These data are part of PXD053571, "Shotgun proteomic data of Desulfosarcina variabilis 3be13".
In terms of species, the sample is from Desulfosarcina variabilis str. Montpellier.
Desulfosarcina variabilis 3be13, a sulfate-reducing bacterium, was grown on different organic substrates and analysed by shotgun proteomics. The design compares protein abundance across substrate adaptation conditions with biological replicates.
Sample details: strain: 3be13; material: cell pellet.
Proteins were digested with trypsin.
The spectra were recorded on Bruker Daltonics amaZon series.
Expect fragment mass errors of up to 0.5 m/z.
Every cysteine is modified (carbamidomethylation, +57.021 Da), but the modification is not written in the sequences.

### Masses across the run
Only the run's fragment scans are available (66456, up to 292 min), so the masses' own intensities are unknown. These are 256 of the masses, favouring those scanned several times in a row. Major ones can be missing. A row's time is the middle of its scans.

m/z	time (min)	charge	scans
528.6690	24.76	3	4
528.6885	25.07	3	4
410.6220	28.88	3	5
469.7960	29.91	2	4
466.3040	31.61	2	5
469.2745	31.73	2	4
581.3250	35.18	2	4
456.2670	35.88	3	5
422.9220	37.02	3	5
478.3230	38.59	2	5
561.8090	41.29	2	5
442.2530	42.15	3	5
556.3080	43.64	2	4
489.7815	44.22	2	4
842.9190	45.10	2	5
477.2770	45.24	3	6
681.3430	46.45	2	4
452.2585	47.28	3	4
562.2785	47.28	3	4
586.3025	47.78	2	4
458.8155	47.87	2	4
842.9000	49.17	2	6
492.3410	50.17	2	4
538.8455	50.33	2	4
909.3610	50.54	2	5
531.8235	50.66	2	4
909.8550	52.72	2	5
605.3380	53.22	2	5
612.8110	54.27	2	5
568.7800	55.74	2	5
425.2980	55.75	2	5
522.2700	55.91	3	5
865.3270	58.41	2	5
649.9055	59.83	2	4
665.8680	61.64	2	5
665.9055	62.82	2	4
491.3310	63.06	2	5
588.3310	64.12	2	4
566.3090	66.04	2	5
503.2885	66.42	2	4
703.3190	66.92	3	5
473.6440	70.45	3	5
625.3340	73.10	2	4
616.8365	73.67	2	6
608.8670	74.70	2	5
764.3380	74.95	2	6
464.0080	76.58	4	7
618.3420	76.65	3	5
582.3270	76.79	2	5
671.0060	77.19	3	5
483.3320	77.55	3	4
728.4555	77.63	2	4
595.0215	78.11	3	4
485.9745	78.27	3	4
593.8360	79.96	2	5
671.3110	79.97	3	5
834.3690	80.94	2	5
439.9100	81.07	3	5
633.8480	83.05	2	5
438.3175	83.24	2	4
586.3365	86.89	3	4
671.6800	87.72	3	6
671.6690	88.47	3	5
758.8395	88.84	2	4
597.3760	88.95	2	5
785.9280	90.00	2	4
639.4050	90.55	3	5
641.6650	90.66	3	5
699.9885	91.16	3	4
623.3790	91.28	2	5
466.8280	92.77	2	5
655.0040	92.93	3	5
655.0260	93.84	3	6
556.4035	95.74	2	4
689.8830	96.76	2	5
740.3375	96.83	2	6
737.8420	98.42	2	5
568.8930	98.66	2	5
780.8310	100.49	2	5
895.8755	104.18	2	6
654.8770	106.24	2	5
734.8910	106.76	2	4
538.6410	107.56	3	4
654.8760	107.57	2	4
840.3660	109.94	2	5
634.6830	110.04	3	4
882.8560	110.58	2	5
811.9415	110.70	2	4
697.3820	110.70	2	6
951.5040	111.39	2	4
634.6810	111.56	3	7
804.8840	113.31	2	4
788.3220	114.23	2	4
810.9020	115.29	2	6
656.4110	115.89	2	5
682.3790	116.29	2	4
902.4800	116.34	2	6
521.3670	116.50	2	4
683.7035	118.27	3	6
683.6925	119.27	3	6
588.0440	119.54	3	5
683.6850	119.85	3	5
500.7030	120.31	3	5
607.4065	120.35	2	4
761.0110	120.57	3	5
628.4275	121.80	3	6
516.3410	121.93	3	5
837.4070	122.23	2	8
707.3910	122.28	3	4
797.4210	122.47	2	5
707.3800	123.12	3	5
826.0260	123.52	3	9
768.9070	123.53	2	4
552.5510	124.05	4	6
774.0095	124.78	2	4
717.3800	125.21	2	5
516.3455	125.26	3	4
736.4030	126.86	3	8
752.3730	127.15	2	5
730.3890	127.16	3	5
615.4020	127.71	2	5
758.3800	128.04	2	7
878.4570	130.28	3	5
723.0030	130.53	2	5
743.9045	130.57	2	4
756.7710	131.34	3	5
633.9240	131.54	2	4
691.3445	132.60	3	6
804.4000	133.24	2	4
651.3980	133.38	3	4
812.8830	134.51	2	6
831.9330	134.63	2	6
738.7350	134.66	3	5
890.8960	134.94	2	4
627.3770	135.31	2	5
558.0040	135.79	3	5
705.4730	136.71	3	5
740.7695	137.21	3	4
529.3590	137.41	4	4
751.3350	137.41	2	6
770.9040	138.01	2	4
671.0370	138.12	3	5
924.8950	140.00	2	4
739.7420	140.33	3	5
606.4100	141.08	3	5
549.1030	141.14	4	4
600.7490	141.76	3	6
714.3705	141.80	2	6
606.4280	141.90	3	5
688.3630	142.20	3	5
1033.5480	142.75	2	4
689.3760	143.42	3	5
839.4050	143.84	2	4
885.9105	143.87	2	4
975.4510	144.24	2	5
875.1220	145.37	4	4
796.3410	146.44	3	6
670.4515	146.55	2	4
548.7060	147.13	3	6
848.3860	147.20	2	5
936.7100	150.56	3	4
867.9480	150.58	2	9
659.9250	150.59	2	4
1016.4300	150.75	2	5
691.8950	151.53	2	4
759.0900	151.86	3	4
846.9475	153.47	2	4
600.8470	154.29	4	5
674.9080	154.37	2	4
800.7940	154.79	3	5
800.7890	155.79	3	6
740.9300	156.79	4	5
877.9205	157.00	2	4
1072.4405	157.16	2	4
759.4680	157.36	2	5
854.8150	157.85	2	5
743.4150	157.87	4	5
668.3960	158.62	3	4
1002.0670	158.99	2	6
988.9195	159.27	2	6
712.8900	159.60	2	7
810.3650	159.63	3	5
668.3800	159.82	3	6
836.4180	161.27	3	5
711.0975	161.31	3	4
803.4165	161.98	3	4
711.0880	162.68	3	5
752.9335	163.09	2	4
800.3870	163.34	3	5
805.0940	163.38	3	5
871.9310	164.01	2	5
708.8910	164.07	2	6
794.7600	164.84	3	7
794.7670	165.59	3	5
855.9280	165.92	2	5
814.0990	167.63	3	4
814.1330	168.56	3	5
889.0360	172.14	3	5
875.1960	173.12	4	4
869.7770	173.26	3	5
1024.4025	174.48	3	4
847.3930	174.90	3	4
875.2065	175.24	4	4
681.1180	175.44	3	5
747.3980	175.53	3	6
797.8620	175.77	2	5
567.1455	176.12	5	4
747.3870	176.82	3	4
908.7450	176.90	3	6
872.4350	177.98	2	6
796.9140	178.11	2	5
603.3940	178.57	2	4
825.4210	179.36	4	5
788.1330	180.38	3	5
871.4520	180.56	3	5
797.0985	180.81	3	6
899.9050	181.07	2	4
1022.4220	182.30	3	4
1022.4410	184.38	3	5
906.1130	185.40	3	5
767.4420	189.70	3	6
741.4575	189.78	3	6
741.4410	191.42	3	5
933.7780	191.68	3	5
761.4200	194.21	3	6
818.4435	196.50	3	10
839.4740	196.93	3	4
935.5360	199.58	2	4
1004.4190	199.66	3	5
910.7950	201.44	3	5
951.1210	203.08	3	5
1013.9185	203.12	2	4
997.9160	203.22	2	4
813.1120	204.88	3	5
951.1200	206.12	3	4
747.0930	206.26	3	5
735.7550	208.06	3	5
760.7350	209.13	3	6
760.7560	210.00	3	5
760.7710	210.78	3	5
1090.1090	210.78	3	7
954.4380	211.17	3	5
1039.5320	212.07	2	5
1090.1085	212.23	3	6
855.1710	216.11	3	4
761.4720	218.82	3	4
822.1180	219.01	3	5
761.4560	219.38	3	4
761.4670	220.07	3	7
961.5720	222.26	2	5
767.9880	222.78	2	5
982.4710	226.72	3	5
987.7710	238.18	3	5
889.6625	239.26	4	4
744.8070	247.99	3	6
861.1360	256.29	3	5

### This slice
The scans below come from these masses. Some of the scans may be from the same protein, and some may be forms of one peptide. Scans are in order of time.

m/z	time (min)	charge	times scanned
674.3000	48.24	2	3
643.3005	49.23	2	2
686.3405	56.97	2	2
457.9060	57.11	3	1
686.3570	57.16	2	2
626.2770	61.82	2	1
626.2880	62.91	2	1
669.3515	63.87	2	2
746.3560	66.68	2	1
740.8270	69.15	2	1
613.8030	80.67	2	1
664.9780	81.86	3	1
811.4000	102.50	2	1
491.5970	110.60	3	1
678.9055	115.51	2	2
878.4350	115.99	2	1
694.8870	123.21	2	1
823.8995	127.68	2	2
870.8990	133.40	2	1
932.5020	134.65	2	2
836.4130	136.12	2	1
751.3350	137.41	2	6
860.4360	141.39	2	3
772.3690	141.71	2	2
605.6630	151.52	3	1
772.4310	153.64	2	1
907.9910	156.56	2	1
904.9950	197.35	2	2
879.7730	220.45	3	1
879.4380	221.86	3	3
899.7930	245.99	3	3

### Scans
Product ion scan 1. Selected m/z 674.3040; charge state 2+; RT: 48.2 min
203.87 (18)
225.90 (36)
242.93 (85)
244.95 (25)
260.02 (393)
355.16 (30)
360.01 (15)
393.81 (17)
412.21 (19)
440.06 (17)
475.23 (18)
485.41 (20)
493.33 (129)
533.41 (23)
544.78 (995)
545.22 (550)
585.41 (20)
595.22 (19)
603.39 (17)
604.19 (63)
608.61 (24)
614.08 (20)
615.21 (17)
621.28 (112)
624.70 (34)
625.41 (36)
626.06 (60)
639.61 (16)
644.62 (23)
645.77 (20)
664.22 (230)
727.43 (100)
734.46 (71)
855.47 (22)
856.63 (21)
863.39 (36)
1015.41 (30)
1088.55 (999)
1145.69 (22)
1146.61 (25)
Fragment assignments:
260.02,b_2
493.33,y_4
544.78,y_9++
604.19,y_5-NH3
614.08,b_5
621.28,y_5
624.70,y_10++
727.43,b_6
734.46,y_6
855.47,b_7
863.39,y_7
1015.41,b_8
1088.55,y_9
Proposed sequence: VCPQEIQCEGK, probability 0.99
Source protein: Glutamate synthase (NADPH), homotetrameric (DSCW_35280, A0A5K7Z8T4, Desulfosarcina widdelii)

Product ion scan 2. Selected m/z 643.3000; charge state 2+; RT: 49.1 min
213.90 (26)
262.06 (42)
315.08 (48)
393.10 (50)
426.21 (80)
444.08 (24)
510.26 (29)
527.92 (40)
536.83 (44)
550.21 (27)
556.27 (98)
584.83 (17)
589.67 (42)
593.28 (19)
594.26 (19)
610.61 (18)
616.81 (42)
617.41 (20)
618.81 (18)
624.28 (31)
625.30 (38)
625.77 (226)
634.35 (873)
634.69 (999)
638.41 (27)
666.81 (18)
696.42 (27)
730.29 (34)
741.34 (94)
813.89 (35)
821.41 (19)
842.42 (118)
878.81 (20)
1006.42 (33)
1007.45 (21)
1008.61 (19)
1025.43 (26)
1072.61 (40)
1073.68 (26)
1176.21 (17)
Fragment assignments:
213.90,b_2
262.06,y_2
315.08,b_3
393.10,y_3
426.21,b_4-H2O
444.08,b_4
536.83,y_9++
556.27,y_4
634.69,prec-H2O++
730.29,b_7
741.34,y_6
842.42,y_7
1006.42,b_9-H2O
1072.61,y_9
1073.68,y_9 13C
Proposed sequence: VNTETGQYMSR, probability 0.99
Source protein: Elongation factor P-like protein (DSCO28_42820, A0A5K7ZU15, Desulfosarcina ovata)

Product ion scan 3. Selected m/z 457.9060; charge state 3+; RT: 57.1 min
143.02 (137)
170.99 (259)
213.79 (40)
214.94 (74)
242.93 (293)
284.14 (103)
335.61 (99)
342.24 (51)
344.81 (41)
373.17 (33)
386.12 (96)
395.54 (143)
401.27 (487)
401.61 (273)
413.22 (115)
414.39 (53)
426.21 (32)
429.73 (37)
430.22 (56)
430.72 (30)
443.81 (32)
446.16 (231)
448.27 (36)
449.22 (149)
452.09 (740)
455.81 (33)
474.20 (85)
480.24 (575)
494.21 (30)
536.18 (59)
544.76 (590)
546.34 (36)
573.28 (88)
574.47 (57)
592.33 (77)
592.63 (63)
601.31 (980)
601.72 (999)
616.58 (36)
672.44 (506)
Fragment assignments:
143.02,a_2
170.99,b_2
284.14,b_3
335.61,y_6++
386.12,y_7++
401.27,y_11+++
413.22,b_4
429.73,y_8++
452.09,prec-H2O+++
480.24,y_9++
544.76,y_10++
601.72,y_11++
Proposed sequence: GLLETSTSEHAAR, probability 0.99
Source protein: ATP synthase gamma chain (atpG_1, A0A5K7ZZH4, Desulfosarcina ovata)

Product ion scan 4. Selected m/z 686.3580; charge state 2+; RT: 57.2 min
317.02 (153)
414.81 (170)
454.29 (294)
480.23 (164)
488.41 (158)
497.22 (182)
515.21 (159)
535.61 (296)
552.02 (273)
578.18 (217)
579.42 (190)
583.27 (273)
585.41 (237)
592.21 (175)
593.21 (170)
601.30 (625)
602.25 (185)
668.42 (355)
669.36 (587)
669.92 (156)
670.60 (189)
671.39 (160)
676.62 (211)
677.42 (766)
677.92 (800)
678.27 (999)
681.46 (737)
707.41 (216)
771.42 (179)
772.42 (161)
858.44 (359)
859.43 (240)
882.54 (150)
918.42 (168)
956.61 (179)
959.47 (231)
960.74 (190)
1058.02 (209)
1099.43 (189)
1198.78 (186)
Fragment assignments:
454.29,y_4
480.23,y_9++
583.27,y_5
601.30,b_6
602.25,b_6 13C
677.42,prec-H2O++
678.27,prec-NH3++
771.42,y_7
858.44,y_8
859.43,y_8 13C
918.42,b_9
959.47,y_9
Proposed sequence: GLLETSTSEHAAR, probability 0.99
Source protein: ATP synthase gamma chain (atpG_1, A0A5K7ZZH4, Desulfosarcina ovata)

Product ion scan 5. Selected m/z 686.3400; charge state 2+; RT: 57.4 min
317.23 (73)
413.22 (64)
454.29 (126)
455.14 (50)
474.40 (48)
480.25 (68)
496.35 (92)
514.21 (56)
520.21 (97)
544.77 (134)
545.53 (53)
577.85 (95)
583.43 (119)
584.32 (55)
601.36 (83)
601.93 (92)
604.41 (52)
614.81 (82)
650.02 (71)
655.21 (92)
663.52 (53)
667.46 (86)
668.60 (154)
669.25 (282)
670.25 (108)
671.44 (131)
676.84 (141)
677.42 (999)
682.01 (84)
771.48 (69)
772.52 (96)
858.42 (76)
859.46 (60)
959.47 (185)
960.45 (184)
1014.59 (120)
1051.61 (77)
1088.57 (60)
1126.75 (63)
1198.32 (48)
Same neutral mass as scan 3, in a different charge state and at about the same time. Recurring here: that scan's b_4, y_9++ and y_10++.
Fragment assignments:
317.23,y_3
413.22,b_4
454.29,y_4
455.14,y_4 13C
480.25,y_9++
496.35,b_5-H2O
514.21,b_5
544.77,y_10++
583.43,y_5 or b_6-H2O
601.36,b_6
677.42,prec-H2O++
858.42,y_8
959.47,y_9
1088.57,y_10
1126.75,b_11
Proposed sequence: GLLETSTSEHAAR, probability 0.99
Source protein: ATP synthase gamma chain (atpG_1, A0A5K7ZZH4, Desulfosarcina ovata)

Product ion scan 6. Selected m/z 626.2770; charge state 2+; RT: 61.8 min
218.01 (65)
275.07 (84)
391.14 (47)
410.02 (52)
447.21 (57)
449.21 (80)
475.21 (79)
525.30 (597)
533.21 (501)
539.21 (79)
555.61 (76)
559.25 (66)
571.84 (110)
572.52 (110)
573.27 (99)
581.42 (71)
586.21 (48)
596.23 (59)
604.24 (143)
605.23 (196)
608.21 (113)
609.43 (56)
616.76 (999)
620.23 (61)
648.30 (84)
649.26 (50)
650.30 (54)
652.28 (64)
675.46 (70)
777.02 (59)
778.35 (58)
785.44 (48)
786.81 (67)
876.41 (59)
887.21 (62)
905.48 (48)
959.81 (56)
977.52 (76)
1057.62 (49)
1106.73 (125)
Fragment assignments:
218.01,y_2
275.07,y_3
475.21,y_5
533.21,y_10++
559.25,b_5-H2O
586.21,y_6-H2O
604.24,y_6
620.23,a_6
648.30,b_6
675.46,y_7
777.02,b_7
905.48,y_9
977.52,b_9
Proposed sequence: DACTEAESLGAK, probability 0.99
Source protein: proton-translocating NAD(P)(+) transhydrogenase (pntA, A0A5K7YXW0, Desulfosarcina widdelii)

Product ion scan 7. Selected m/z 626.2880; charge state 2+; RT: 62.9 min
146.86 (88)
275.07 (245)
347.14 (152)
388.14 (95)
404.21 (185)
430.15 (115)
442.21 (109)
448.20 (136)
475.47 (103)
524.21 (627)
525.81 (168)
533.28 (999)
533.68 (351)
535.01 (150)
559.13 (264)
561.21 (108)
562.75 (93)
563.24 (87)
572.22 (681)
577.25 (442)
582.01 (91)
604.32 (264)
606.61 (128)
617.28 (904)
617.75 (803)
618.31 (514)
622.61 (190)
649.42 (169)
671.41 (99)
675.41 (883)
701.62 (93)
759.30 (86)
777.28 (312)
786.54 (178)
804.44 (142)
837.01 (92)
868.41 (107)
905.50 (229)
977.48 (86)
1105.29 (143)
The same precursor as scan 6. Shared peaks include that scan's b_7, b_9, y_3, y_5, y_6, y_7, y_9 and y_10++.
Fragment assignments:
275.07,y_3
347.14,b_3
388.14,y_4
430.15,b_4-H2O
448.20,b_4
475.47,y_5
533.28,y_10++
559.13,b_5-H2O
577.25,b_5
604.32,y_6
617.28,prec-H2O++
675.41,y_7
759.30,b_7-H2O
777.28,b_7
804.44,y_8
905.50,y_9
977.48,b_9
Proposed sequence: DACTEAESLGAK, probability 0.99
Source protein: proton-translocating NAD(P)(+) transhydrogenase (pntA, A0A5K7YXW0, Desulfosarcina widdelii)

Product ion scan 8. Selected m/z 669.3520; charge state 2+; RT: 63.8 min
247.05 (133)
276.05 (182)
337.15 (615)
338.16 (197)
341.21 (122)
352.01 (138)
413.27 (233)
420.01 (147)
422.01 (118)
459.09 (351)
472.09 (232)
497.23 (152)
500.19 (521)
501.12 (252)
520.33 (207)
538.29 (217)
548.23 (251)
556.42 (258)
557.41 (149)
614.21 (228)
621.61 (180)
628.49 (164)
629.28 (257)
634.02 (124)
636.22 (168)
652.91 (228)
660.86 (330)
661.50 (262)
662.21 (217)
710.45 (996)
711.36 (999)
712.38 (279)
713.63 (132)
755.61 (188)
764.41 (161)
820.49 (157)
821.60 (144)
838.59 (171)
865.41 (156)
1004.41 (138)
Fragment assignments:
276.05,y_2
337.15,b_3
413.27,y_3
420.01,y_7++ or b_7++
500.19,y_4 or b_4
628.49,b_5
710.45,y_6
820.49,b_7-H2O or y_7-H2O
838.59,y_7 or b_7
Proposed sequence: [Gln->pyro-Glu]-QPQYKPLSHEK, probability 0.99
Source protein: ATP synthase subunit alpha (atpA, A0A5K7ZZS8, Desulfosarcina ovata)

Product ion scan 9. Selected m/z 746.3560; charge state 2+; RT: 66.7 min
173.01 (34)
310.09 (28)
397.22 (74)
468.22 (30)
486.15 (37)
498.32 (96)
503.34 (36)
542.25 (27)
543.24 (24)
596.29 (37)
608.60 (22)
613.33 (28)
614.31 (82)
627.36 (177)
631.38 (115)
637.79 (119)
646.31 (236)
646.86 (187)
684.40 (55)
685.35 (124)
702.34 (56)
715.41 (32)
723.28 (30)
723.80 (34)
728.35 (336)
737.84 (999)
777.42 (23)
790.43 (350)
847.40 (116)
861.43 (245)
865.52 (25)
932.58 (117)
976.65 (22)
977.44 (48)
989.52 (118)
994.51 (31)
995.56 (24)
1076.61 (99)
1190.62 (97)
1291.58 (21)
Fragment assignments:
310.09,y_2
397.22,y_3
498.32,y_4
503.34,b_5
542.25,b_6-H2O
613.33,b_7-H2O
614.31,b_7-NH3
627.36,y_5
631.38,b_7
646.31,y_12++
684.40,b_8-H2O
685.35,b_8-NH3
702.34,b_8
737.84,prec-H2O++
790.43,y_6
847.40,b_9-H2O
861.43,y_7
865.52,b_9
932.58,y_8
977.44,b_10-NH3
989.52,y_9
994.51,b_10
995.56,b_10 13C
1076.61,y_10
1190.62,y_11
1291.58,y_12
Proposed sequence: SLTNSGAAYETSYK, probability 0.99
Source protein: ABC transporter substrate-binding protein (DSCO28_46150, A0A5K7ZUZ5, Desulfosarcina ovata)

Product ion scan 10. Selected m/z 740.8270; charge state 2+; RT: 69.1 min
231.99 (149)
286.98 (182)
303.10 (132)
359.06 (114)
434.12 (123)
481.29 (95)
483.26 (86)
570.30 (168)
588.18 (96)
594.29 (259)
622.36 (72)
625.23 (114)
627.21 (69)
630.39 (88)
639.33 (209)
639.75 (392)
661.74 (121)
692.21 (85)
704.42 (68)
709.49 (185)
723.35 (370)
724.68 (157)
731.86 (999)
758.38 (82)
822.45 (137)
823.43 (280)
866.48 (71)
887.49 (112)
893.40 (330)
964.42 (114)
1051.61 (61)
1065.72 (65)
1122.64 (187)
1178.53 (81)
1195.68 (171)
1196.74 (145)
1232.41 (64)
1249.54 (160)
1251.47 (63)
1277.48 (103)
Fragment assignments:
231.99,y_2
303.10,y_3
359.06,b_4
434.12,y_4
570.30,b_7-H2O
588.18,b_7
594.29,y_5
661.74,y_13++
723.35,y_6
731.86,prec-H2O++
758.38,b_9
822.45,y_7
887.49,b_10
893.40,y_8
964.42,y_9
1065.72,y_10
1122.64,y_11
1178.53,b_12
1232.41,b_13-NH3
1249.54,b_13
1251.47,y_12
Proposed sequence: ASAEGTAAVECMAGR, probability 0.99
Source protein: Dihydrolipoyl dehydrogenase (lpdA-1, A0A5K7ZWG2, Desulfosarcina ovata)

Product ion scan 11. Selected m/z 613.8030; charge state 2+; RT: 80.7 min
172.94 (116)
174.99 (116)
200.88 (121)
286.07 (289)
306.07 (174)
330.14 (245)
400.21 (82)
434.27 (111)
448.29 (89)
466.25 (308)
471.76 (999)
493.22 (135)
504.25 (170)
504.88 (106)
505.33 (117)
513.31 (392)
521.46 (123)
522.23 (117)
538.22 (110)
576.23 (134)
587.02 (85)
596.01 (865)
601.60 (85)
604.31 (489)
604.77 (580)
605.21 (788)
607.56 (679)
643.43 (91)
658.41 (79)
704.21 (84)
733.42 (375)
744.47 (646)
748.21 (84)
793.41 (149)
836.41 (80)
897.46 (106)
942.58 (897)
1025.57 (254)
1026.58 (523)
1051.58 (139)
Fragment assignments:
174.99,y_1
306.07,y_2
330.14,b_3
434.27,y_3
493.22,b_4
513.31,y_8++
604.77,prec-H2O++
605.21,prec-NH3++
733.42,y_6
1025.57,y_8
1051.58,b_9
Proposed sequence: TVEYIDAQMR via the M+1 peak, probability 0.99
Source protein: Dehydrogenase (DSCO28_65560, A0A5K8A0Z2, Desulfosarcina ovata)

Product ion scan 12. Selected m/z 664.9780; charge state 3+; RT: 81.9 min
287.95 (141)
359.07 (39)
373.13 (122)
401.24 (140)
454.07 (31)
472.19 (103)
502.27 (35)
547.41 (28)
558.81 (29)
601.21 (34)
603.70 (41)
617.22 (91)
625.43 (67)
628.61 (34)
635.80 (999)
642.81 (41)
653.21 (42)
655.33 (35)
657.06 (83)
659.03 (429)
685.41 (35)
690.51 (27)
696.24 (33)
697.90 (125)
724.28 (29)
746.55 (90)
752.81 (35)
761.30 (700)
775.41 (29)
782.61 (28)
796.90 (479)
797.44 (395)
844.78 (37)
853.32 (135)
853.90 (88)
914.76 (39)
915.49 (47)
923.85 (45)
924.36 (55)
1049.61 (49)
Fragment assignments:
287.95,b_3
373.13,a_4 or y_6++
401.24,b_4
472.19,b_5
502.27,y_4
601.21,b_6
617.22,y_5
659.03,prec-H2O+++
746.55,b_14++
761.30,y_13++
796.90,y_14++
853.32,y_15++
923.85,b_17++
Proposed sequence: DGDIAEDDAFKAQDQVQK, probability 0.99
Source protein: Ribosome-recycling factor (frr, A0A5K8A221, Desulfosarcina ovata)

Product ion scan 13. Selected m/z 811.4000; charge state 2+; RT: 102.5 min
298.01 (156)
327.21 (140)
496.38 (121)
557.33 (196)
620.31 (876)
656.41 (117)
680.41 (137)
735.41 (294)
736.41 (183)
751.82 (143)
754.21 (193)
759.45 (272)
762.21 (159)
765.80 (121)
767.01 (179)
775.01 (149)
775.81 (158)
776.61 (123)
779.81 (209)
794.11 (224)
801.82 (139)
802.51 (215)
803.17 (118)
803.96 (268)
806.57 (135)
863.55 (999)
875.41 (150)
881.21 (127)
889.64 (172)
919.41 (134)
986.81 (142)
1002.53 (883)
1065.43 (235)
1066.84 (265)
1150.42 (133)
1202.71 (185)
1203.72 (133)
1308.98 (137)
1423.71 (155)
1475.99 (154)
Fragment assignments:
298.01,b_3-NH3
557.33,b_5
620.31,y_5
735.41,y_6
736.41,y_6 13C
759.45,b_7
802.51,prec-H2O++
806.57,y_7
863.55,y_8
1002.53,b_10
1065.43,y_10
1202.71,b_12
1203.72,b_12 13C
1475.99,b_14
Proposed sequence: AKDLEAMGADSICIK, probability 0.99
Source protein: Pyruvate carboxylase (DSCW_37250, A0A5K7Z5M5, Desulfosarcina widdelii)

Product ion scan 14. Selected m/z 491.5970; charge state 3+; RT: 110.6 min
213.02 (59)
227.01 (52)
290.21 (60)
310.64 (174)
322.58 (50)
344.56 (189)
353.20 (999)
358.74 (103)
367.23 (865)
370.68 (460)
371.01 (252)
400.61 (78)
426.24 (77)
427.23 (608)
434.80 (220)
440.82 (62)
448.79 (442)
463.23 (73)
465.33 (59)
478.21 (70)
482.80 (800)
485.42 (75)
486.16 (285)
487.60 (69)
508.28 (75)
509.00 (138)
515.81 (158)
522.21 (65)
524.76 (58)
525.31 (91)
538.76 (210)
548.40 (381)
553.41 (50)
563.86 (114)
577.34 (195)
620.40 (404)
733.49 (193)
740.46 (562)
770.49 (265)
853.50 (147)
Fragment assignments:
310.64,b_6++
367.23,b_7++
370.68,y_6++
427.23,y_7++
448.79,b_8++
563.86,b_10++
577.34,y_5
620.40,b_6 or b_11++
733.49,b_7
740.46,y_6
853.50,y_7
Proposed sequence: GQHALIIYDDLSK, probability 0.90
Source protein: ATP synthase subunit alpha (atpA, A0A5K7ZZS8, Desulfosarcina ovata)

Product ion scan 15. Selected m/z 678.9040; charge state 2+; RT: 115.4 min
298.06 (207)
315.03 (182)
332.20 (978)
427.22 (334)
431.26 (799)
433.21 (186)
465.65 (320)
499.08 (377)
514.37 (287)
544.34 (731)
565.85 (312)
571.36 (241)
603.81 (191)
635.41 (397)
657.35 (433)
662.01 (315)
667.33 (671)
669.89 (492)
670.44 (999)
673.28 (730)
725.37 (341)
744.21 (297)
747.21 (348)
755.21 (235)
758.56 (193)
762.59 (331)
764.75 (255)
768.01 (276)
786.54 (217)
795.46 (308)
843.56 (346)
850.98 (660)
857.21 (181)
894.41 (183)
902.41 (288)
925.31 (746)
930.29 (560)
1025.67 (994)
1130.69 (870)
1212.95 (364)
Fragment assignments:
298.06,b_3
315.03,y_3-NH3
332.20,y_3
427.22,b_4
465.65,y_9++
514.37,b_5
565.85,y_11++
571.36,b_6
669.89,prec-H2O++
673.28,y_6
786.54,y_7
843.56,y_8
894.41,b_9-H2O
930.29,y_9
1025.67,b_10
1130.69,y_11
Proposed sequence: ILAESGLDLINAK, probability 0.99
Source protein: Succinate--CoA ligase [ADP-forming] subunit beta (sucC_2, A0A5K7Z823, Desulfosarcina widdelii)

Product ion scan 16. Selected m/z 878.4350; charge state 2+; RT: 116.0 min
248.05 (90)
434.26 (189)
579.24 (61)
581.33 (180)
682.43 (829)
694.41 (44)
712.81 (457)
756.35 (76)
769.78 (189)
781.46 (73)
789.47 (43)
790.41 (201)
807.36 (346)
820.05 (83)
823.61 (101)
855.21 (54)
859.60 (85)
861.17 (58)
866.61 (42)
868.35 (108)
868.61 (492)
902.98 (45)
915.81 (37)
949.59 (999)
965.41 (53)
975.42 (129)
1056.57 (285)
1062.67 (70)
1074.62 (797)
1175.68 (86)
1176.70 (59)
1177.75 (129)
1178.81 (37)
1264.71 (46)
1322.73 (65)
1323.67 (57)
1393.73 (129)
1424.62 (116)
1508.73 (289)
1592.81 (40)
Fragment assignments:
248.05,y_2
434.26,y_4
579.24,b_5
581.33,y_5
682.43,y_6
712.81,y_14++
769.78,y_15++
781.46,y_7
789.47,b_8-H2O
790.41,b_8-NH3
807.36,b_8
949.59,y_9
975.42,b_10
1056.57,b_11-H2O
1074.62,b_11
1175.68,b_12
1176.70,b_12 13C
1177.75,y_12
1178.81,y_12 13C
1264.71,y_13
1322.73,b_13
1323.67,b_13 13C
1393.73,b_14
1424.62,y_14
1508.73,b_15
1592.81,b_16-NH3
Proposed sequence: AFICSGGNPAVTFADTK, probability 0.99
Source protein: Dehydrogenase (DSCO28_65560, A0A5K8A0Z2, Desulfosarcina ovata)

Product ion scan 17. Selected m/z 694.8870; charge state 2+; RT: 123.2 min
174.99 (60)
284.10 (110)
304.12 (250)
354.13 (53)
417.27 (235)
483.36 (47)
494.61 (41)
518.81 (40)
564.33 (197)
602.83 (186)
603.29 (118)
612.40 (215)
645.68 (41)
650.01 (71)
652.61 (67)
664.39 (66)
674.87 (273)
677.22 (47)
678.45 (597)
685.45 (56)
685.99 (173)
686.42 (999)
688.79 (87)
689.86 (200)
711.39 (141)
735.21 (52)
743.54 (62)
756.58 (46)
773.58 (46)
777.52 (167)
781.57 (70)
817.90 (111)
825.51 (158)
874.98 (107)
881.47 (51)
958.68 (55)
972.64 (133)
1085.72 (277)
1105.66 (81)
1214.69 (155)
Fragment assignments:
284.10,b_3
304.12,y_2
417.27,y_3
483.36,b_5
564.33,y_4
602.83,y_10++
612.40,b_6
678.45,y_5
685.99,prec-H2O++
711.39,b_7
777.52,y_6
825.51,b_8
972.64,b_9
1085.72,b_10
1105.66,y_9
1214.69,b_11
Proposed sequence: AIVAQEVNFLER, probability 0.99
Source protein: Glutamate synthase (NADPH), homotetrameric (DSCW_35280, A0A5K7Z8T4, Desulfosarcina widdelii)

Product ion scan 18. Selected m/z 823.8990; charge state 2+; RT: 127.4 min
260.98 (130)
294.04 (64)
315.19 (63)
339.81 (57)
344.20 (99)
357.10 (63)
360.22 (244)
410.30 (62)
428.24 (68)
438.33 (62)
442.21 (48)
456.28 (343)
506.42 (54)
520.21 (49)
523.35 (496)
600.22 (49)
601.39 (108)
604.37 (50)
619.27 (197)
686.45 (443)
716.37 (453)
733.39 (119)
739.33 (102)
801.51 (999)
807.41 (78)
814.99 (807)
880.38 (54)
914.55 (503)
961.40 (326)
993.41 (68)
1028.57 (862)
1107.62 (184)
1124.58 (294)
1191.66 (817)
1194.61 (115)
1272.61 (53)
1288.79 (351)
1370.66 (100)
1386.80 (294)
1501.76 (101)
Fragment assignments:
357.10,b_4
360.22,y_3
428.24,a_5
438.33,b_5-H2O
456.28,b_5
523.35,y_4
601.39,b_6-H2O
619.27,b_6
686.45,y_5
716.37,b_7-NH3
733.39,b_7
739.33,y_12++
801.51,y_6
814.99,prec-H2O++
914.55,y_7
961.40,b_9
1028.57,y_8
1107.62,b_10-NH3
1124.58,b_10
1191.66,y_9
1272.61,y_10-H2O
1386.80,b_12
Proposed sequence: LGGEVYNLDYYVNK, probability 0.99
Source protein: Pyruvate carboxylase (DSCW_37250, A0A5K7Z5M5, Desulfosarcina widdelii)

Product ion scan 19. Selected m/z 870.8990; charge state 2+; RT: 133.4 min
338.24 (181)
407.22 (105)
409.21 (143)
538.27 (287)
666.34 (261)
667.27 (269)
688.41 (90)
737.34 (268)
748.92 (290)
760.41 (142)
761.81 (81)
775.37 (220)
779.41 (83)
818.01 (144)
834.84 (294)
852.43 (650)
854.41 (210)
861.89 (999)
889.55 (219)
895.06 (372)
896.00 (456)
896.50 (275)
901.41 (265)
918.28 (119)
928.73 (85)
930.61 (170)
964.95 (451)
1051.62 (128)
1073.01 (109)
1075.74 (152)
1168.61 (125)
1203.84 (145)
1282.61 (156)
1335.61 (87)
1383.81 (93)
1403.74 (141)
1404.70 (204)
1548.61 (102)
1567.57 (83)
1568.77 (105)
Fragment assignments:
338.24,y_2
409.21,y_3
538.27,y_4
666.34,y_5
737.34,y_6
748.92,y_13++
852.43,y_7
861.89,prec-H2O++
889.55,b_8
1282.61,y_11
1383.81,y_12
1403.74,b_13
Proposed sequence: MILTGEMIDAQEAYR, probability 0.99
Source protein: Crotonase (DSCW_52990, A0A5K7Z796, Desulfosarcina widdelii)

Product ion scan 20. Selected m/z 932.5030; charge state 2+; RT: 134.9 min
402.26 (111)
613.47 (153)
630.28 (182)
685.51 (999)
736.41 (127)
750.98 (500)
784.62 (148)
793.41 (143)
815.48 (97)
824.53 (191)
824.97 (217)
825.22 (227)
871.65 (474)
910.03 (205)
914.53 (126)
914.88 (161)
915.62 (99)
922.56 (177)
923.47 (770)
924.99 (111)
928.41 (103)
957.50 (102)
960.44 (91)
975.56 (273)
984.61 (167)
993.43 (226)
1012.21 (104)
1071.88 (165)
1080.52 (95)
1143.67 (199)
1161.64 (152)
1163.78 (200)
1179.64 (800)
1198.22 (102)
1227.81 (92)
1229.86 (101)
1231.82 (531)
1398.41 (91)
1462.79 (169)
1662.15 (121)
Fragment assignments:
402.26,y_4
685.51,y_7
750.98,y_16++
784.62,y_8
793.41,b_8
815.48,y_17-H2O++
824.53,y_17++
871.65,y_9
923.47,prec-H2O++
975.56,b_10-H2O
984.61,y_10
993.43,b_10
1071.88,y_11
1080.52,b_11
1161.64,b_12-H2O
1179.64,b_12
1229.86,y_13
1462.79,b_15
Proposed sequence: TDFPSSGTSISVPSVVVGK, probability 0.99
Source protein: Chemotaxis protein CheX (cheX64H, A0A5K7ZF49, Desulfosarcina ovata)

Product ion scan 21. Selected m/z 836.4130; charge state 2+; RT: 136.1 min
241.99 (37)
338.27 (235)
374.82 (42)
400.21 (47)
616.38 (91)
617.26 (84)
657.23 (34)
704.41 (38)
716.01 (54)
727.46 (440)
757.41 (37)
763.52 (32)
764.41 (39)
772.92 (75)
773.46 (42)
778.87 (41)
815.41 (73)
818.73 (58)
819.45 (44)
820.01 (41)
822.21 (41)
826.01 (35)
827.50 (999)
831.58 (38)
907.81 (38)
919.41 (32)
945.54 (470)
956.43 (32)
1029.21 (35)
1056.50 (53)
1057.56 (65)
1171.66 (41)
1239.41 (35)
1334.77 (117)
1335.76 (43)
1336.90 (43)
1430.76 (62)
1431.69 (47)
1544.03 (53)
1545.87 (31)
Fragment assignments:
338.27,y_2
400.21,b_4
616.38,b_6
716.01,y_12++
727.46,y_5
763.52,y_13-H2O++
827.50,prec-H2O++
945.54,b_9
1056.50,y_8
1171.66,y_9
1334.77,b_12
1335.76,b_12 13C
1430.76,y_12
1431.69,y_12 13C
Proposed sequence: KITGTDTIDFLEYR, probability 0.99
Source protein: 6-oxocyclohex-1-ene-1-carbonyl-CoA hydratase (DSCO28_67880, A0A5K8A107, Desulfosarcina ovata)

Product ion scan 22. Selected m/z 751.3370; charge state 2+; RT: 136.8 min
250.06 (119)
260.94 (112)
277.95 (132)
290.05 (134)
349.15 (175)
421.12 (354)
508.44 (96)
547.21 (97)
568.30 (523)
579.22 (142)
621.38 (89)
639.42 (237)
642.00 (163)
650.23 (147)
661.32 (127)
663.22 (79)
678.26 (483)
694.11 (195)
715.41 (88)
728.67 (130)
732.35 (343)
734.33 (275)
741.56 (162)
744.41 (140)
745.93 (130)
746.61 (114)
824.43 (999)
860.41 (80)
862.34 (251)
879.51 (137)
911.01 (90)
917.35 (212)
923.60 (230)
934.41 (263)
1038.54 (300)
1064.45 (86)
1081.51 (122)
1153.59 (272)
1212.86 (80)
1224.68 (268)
Fragment assignments:
250.06,a_2
260.94,b_2-NH3
277.95,b_2
290.05,y_2
349.15,b_3
421.12,y_3
568.30,y_4
579.22,b_5
621.38,y_5-H2O
639.42,y_5
661.32,b_6-NH3
678.26,b_6
732.35,b_7-NH3
824.43,y_7
917.35,b_9-NH3
923.60,y_8
934.41,b_9
1038.54,y_9
1064.45,b_10-NH3
1081.51,b_10
1153.59,y_10
1212.86,b_11
1224.68,y_11
Proposed sequence: NYADDVANAFMDR, probability 0.99
Source protein: Pyruvate carboxylase (DSCW_37250, A0A5K7Z5M5, Desulfosarcina widdelii)

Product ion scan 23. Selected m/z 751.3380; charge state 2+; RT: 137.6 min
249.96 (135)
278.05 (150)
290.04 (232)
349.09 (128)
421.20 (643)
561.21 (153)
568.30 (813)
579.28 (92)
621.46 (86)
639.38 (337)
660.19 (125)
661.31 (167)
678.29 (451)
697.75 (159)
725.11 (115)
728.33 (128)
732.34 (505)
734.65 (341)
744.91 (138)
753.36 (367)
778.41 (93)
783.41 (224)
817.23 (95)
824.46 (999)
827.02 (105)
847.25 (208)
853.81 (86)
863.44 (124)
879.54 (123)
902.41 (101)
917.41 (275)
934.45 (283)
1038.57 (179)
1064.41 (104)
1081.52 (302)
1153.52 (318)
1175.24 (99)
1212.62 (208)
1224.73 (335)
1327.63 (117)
The same precursor as scan 22. Recurring here: scan 22's b_11, y_3, y_4, y_5, y_7, y_9, y_10 and y_11.
Fragment assignments:
278.05,b_2
349.09,b_3
421.20,y_3
561.21,b_5-H2O
568.30,y_4
579.28,b_5
639.38,y_5
661.31,b_6-NH3
678.29,b_6
732.34,b_7-NH3
753.36,y_6
824.46,y_7
863.44,b_8
917.41,b_9-NH3
934.45,b_9
1038.57,y_9
1064.41,b_10-NH3
1081.52,b_10
1153.52,y_10
1212.62,b_11
1224.73,y_11
1327.63,b_12
Proposed sequence: NYADDVANAFMDR, probability 0.99
Source protein: Pyruvate carboxylase (DSCW_37250, A0A5K7Z5M5, Desulfosarcina widdelii)

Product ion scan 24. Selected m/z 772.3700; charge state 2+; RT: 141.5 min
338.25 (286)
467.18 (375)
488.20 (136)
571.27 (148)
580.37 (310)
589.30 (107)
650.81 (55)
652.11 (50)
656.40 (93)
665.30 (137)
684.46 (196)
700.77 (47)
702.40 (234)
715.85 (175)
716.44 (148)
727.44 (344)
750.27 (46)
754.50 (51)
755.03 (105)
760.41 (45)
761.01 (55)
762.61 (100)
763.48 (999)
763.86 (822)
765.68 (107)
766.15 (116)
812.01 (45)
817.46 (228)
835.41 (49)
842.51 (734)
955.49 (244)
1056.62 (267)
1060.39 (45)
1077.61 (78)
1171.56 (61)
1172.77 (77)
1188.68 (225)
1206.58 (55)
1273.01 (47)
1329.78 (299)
Against scan 21, the neutral mass is about 128.09 Da lighter. The peaks in common include scan 21's y_2, y_5, y_8, y_9 and y_12++. Moved by the same mass: scan 21's b_6 to 488.20 (b_5 here), b_9 to 817.46 (b_8 here), b_12 to 1206.58 (b_11 here).
Fragment assignments:
338.25,y_2
467.18,y_3
488.20,b_5
571.27,b_6-H2O
580.37,y_4
589.30,b_6
656.40,y_11-H2O++
665.30,y_11++
684.46,b_7-H2O
702.40,b_7
715.85,y_12++
727.44,y_5
763.48,prec-H2O++
817.46,b_8
842.51,y_6
955.49,y_7
1056.62,y_8
1077.61,b_10
1171.56,y_9
1188.68,b_11-H2O
1206.58,b_11
1329.78,y_11
Proposed sequence: ITGTDTIDFLEYR, probability 0.99
Source protein: 6-oxocyclohex-1-ene-1-carbonyl-CoA hydratase (DSCO28_67880, A0A5K8A107, Desulfosarcina ovata)

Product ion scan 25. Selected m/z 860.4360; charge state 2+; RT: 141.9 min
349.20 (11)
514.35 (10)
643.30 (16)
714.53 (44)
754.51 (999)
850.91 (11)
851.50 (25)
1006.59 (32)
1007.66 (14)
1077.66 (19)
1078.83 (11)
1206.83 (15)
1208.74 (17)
Fragment assignments:
514.35,b_5
714.53,b_7
754.51,y_14++
851.50,prec-H2O++
1077.66,y_10
1078.83,y_10 13C
1208.74,b_12
Proposed sequence: LVPGFEAPVNLAYSSR, probability 0.90
Source protein: Glutamine synthetase (glnA, A0A5K7ZW53, Desulfosarcina ovata)

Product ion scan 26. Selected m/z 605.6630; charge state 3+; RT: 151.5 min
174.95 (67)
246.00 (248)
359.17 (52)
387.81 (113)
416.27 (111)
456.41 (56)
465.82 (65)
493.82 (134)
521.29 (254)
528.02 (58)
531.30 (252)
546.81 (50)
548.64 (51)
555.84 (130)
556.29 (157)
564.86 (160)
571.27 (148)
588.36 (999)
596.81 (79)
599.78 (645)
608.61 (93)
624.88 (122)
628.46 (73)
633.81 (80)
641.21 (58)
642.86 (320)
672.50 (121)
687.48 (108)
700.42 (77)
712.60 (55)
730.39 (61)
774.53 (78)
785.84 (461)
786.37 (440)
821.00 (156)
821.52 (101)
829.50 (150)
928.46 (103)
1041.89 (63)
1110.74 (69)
Fragment assignments:
174.95,y_1
246.00,y_2
359.17,y_3
387.81,y_8++
416.27,y_4
493.82,y_10++
521.29,b_10++
531.30,y_5
555.84,b_11-H2O++
564.86,b_11++
571.27,y_6-NH3
588.36,y_6
599.78,prec-H2O+++
633.81,b_13-H2O++
642.86,b_13++
687.48,y_7
700.42,b_14++
774.53,y_8
785.84,b_16++
821.00,b_17++
829.50,b_8
928.46,b_9
1110.74,b_11-H2O
Proposed sequence: IELSETGVVLSVGDGIAR, probability 0.99
Source protein: ATP synthase subunit alpha (atpA, A0A5K7ZZS8, Desulfosarcina ovata)

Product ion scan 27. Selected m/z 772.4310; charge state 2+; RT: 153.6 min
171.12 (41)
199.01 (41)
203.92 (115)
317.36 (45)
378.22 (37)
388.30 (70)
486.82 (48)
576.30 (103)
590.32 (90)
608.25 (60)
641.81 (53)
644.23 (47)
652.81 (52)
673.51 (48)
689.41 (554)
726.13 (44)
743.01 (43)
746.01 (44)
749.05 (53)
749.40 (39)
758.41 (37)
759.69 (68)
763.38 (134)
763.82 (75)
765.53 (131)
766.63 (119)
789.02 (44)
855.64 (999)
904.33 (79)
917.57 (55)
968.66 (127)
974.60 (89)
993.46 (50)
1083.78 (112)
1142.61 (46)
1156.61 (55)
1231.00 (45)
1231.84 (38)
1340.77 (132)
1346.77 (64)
Fragment assignments:
171.12,a_2
317.36,y_3
388.30,y_4
576.30,b_5
673.51,y_12++
689.41,b_6
763.38,prec-H2O++
855.64,y_8
968.66,y_9
1083.78,y_10
1156.61,b_10
1340.77,b_12
Proposed sequence: VVDFDIPQELAIGK, probability 0.99
Source protein: proton-translocating NAD(P)(+) transhydrogenase (pntA, A0A5K7YXW0, Desulfosarcina widdelii)

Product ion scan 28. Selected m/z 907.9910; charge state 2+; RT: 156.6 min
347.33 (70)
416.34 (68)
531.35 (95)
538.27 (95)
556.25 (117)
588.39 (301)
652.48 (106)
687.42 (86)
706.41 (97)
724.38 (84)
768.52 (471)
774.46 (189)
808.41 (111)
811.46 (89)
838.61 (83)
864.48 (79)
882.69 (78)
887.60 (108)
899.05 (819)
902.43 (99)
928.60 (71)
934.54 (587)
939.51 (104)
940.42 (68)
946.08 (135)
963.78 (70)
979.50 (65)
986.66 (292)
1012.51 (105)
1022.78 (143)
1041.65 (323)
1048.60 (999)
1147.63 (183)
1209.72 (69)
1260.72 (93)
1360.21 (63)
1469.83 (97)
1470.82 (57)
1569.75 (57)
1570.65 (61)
The same neutral mass as scan 26, at another charge, but 5 min later. The peaks in common include scan 26's b_9, y_4, y_5, y_6, y_7 and y_8.
Fragment assignments:
416.34,y_4
531.35,y_5
588.39,y_6
687.42,y_7
774.46,y_8
811.46,b_8-H2O
887.60,y_9
899.05,prec-H2O++
928.60,b_9
986.66,y_10
1041.65,b_10
1209.72,b_12-H2O
1569.75,b_16
1570.65,b_16 13C
Proposed sequence: IELSETGVVLSVGDGIAR, probability 0.90
Source protein: ATP synthase subunit alpha (atpA, A0A5K7ZZS8, Desulfosarcina ovata)

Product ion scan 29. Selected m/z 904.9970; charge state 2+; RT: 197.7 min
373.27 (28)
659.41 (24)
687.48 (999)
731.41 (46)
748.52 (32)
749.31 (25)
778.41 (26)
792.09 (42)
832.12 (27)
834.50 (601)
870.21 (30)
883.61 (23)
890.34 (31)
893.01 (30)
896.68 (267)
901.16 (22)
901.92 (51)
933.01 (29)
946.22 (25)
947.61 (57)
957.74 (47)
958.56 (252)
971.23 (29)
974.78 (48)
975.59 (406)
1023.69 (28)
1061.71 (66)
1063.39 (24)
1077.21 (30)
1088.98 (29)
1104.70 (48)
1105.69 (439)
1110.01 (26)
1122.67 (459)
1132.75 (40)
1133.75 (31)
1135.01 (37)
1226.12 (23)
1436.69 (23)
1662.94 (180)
Fragment assignments:
373.27,y_3
659.41,b_5-H2O
687.48,y_6
731.41,b_6-NH3
748.52,b_6
792.09,y_13++
834.50,y_7
958.56,b_8-NH3
975.59,b_8
1061.71,y_9
1104.70,b_9-H2O
1105.69,b_9-NH3
1122.67,b_9
1132.75,y_10
1133.75,y_10 13C
1436.69,b_12
1662.94,b_14
Proposed sequence: ILWTYANLFPGCLIK, probability 0.99
Source protein: 6-oxocyclohex-1-ene-1-carbonyl-CoA hydratase (DSCO28_67880, A0A5K8A107, Desulfosarcina ovata)

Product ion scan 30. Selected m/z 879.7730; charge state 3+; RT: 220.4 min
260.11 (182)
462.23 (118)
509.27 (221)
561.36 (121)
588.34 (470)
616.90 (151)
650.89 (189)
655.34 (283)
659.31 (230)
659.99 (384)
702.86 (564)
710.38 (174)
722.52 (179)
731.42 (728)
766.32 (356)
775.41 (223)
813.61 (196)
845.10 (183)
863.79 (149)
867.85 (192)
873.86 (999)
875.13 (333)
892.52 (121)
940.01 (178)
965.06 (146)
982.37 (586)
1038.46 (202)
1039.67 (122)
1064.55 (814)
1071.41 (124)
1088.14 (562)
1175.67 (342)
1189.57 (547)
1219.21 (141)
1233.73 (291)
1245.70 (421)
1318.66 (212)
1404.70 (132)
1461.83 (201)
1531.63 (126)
Fragment assignments: no assignments
Proposed sequence: no peptide assigned

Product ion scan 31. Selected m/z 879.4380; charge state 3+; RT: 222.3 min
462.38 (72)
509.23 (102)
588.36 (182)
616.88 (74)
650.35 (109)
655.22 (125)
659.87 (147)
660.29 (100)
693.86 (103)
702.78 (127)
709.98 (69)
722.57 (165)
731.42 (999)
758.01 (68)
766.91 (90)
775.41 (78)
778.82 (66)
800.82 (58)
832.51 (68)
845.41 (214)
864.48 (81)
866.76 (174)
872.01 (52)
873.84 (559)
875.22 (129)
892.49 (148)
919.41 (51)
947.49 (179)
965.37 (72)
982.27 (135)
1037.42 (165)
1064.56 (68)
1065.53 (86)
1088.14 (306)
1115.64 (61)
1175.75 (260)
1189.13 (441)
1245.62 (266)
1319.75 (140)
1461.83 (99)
Fragment assignments:
462.38,a_4
588.36,b_11++
616.88,b_12++
660.29,b_13++
693.86,y_12-H2O++
702.78,y_12++ or b_14-NH3++
722.57,y_13-H2O++
731.42,y_13++
775.41,b_15++
866.76,b_17-H2O++
1175.75,b_11
1319.75,b_13
1461.83,y_13
Proposed sequence: ERFGVGIMDGIGSTEISHIFISN[Deamidated]R, probability 0.60
Source protein: Acetyl-CoA synthetase (DSCO28_67760, A0A5K8A1S3, Desulfosarcina ovata), if the peptide is right

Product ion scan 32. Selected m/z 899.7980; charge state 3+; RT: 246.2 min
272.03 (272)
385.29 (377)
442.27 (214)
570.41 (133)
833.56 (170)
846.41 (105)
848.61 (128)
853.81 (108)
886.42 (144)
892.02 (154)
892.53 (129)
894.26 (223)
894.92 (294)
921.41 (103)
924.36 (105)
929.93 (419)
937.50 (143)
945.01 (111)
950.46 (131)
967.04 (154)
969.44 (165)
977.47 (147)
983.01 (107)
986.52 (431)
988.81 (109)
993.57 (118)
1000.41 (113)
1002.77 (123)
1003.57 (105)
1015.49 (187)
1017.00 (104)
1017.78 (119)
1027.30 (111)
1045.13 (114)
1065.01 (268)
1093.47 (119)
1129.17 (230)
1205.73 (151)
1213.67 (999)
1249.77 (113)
Fragment assignments:
385.29,y_3
442.27,y_4
570.41,y_6
848.61,b_15++
929.93,b_16++
977.47,b_17-H2O++
986.52,b_17++
1027.30,y_19++
1065.01,b_19++
1093.47,b_20++
1205.73,y_22++
1213.67,b_23++
Proposed sequence: TVSLDELFEQGYEAIYLGVGAGLPR, probability 0.90
Source protein: Glutamate synthase (NADPH), homotetrameric (DSCW_35280, A0A5K7Z8T4, Desulfosarcina widdelii)

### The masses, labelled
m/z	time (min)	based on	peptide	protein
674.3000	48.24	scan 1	VCPQEIQCEGK	Glutamate synthase (NADPH), homotetrameric (A0A5K7Z8T4)
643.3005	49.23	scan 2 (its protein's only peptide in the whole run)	VNTETGQYMSR	Elongation factor P-like protein (A0A5K7ZU15) (rests on one peptide)
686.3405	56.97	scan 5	GLLETSTSEHAAR	ATP synthase gamma chain (A0A5K7ZZH4)
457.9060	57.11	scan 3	GLLETSTSEHAAR	ATP synthase gamma chain (A0A5K7ZZH4)
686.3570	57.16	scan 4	GLLETSTSEHAAR	ATP synthase gamma chain (A0A5K7ZZH4)
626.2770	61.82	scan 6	DACTEAESLGAK	pntA
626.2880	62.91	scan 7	DACTEAESLGAK	pntA
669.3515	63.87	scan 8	[Gln->pyro-Glu]-QPQYKPLSHEK	atpA
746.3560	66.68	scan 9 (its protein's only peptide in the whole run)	SLTNSGAAYETSYK	ABC transporter substrate-binding protein (A0A5K7ZUZ5) (rests on one peptide)
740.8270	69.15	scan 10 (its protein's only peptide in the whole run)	ASAEGTAAVECMAGR	lpdA-1 (rests on one peptide)
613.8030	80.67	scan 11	TVEYIDAQMR via the M+1 peak	Dehydrogenase (A0A5K8A0Z2)
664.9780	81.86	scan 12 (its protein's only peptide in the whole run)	DGDIAEDDAFKAQDQVQK	frr (rests on one peptide)
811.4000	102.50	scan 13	AKDLEAMGADSICIK	Pyruvate carboxylase (A0A5K7Z5M5)
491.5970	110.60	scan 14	GQHALIIYDDLSK	atpA
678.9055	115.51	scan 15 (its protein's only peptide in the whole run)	ILAESGLDLINAK	Succinate--CoA ligase [ADP-forming] subunit beta (A0A5K7Z823) (rests on one peptide)
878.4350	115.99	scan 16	AFICSGGNPAVTFADTK	Dehydrogenase (A0A5K8A0Z2)
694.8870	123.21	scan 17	AIVAQEVNFLER	Glutamate synthase (NADPH), homotetrameric (A0A5K7Z8T4)
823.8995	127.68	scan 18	LGGEVYNLDYYVNK	Pyruvate carboxylase (A0A5K7Z5M5)
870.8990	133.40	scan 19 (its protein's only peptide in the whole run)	MILTGEMIDAQEAYR	Crotonase (A0A5K7Z796) (rests on one peptide)
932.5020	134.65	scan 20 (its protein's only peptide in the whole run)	TDFPSSGTSISVPSVVVGK	cheX64H (rests on one peptide)
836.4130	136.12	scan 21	KITGTDTIDFLEYR	6-oxocyclohex-1-ene-1-carbonyl-CoA hydratase (A0A5K8A107)
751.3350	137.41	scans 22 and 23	NYADDVANAFMDR	Pyruvate carboxylase (A0A5K7Z5M5)
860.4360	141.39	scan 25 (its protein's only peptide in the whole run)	LVPGFEAPVNLAYSSR	glnA (rests on one peptide)
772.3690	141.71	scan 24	ITGTDTIDFLEYR	6-oxocyclohex-1-ene-1-carbonyl-CoA hydratase (A0A5K8A107)
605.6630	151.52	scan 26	IELSETGVVLSVGDGIAR	atpA
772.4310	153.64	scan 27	VVDFDIPQELAIGK	pntA
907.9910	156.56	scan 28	IELSETGVVLSVGDGIAR	atpA
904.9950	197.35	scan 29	ILWTYANLFPGCLIK	6-oxocyclohex-1-ene-1-carbonyl-CoA hydratase (A0A5K8A107)
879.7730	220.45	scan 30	unknown	-
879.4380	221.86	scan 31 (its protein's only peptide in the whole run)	ERFGVGIMDGIGSTEISHIFISN[Deamidated]R (uncertain)	Acetyl-CoA synthetase (A0A5K8A1S3), if the peptide is right (rests on one peptide)
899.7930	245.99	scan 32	TVSLDELFEQGYEAIYLGVGAGLPR	Glutamate synthase (NADPH), homotetrameric (A0A5K7Z8T4)

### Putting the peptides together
- Scans 1, 17 and 32: 3 peptides of Glutamate synthase (NADPH), homotetrameric (DSCW_35280, A0A5K7Z8T4, Desulfosarcina widdelii). These scans cover residues 97-107, 197-208 and 222-246 of its 470 residues.
- Scans 6, 7 and 27: 2 peptides of proton-translocating NAD(P)(+) transhydrogenase (pntA, A0A5K7YXW0, Desulfosarcina widdelii). These scans cover residues 210-235 of its 390 residues.
- Scans 8, 14, 26 and 28: 3 peptides of ATP synthase subunit alpha (atpA, A0A5K7ZZS8, Desulfosarcina ovata). These scans cover residues 23-40, 253-265 and 422-432 of its 505 residues.
- Scans 11 and 16: 2 peptides of Dehydrogenase (DSCO28_65560, A0A5K8A0Z2, Desulfosarcina ovata). These scans cover residues 379-395 and 580-589 of its 684 residues.
- Scans 13, 18, 22 and 23: 3 peptides of Pyruvate carboxylase (DSCW_37250, A0A5K7Z5M5, Desulfosarcina widdelii). These scans cover residues 113-125 and 173-201 of its 676 residues.
- Scans 21, 24 and 29: 3 peptides of 6-oxocyclohex-1-ene-1-carbonyl-CoA hydratase (DSCO28_67880, A0A5K8A107, Desulfosarcina ovata). These scans cover residues 284-298 and 341-354 of its 377 residues.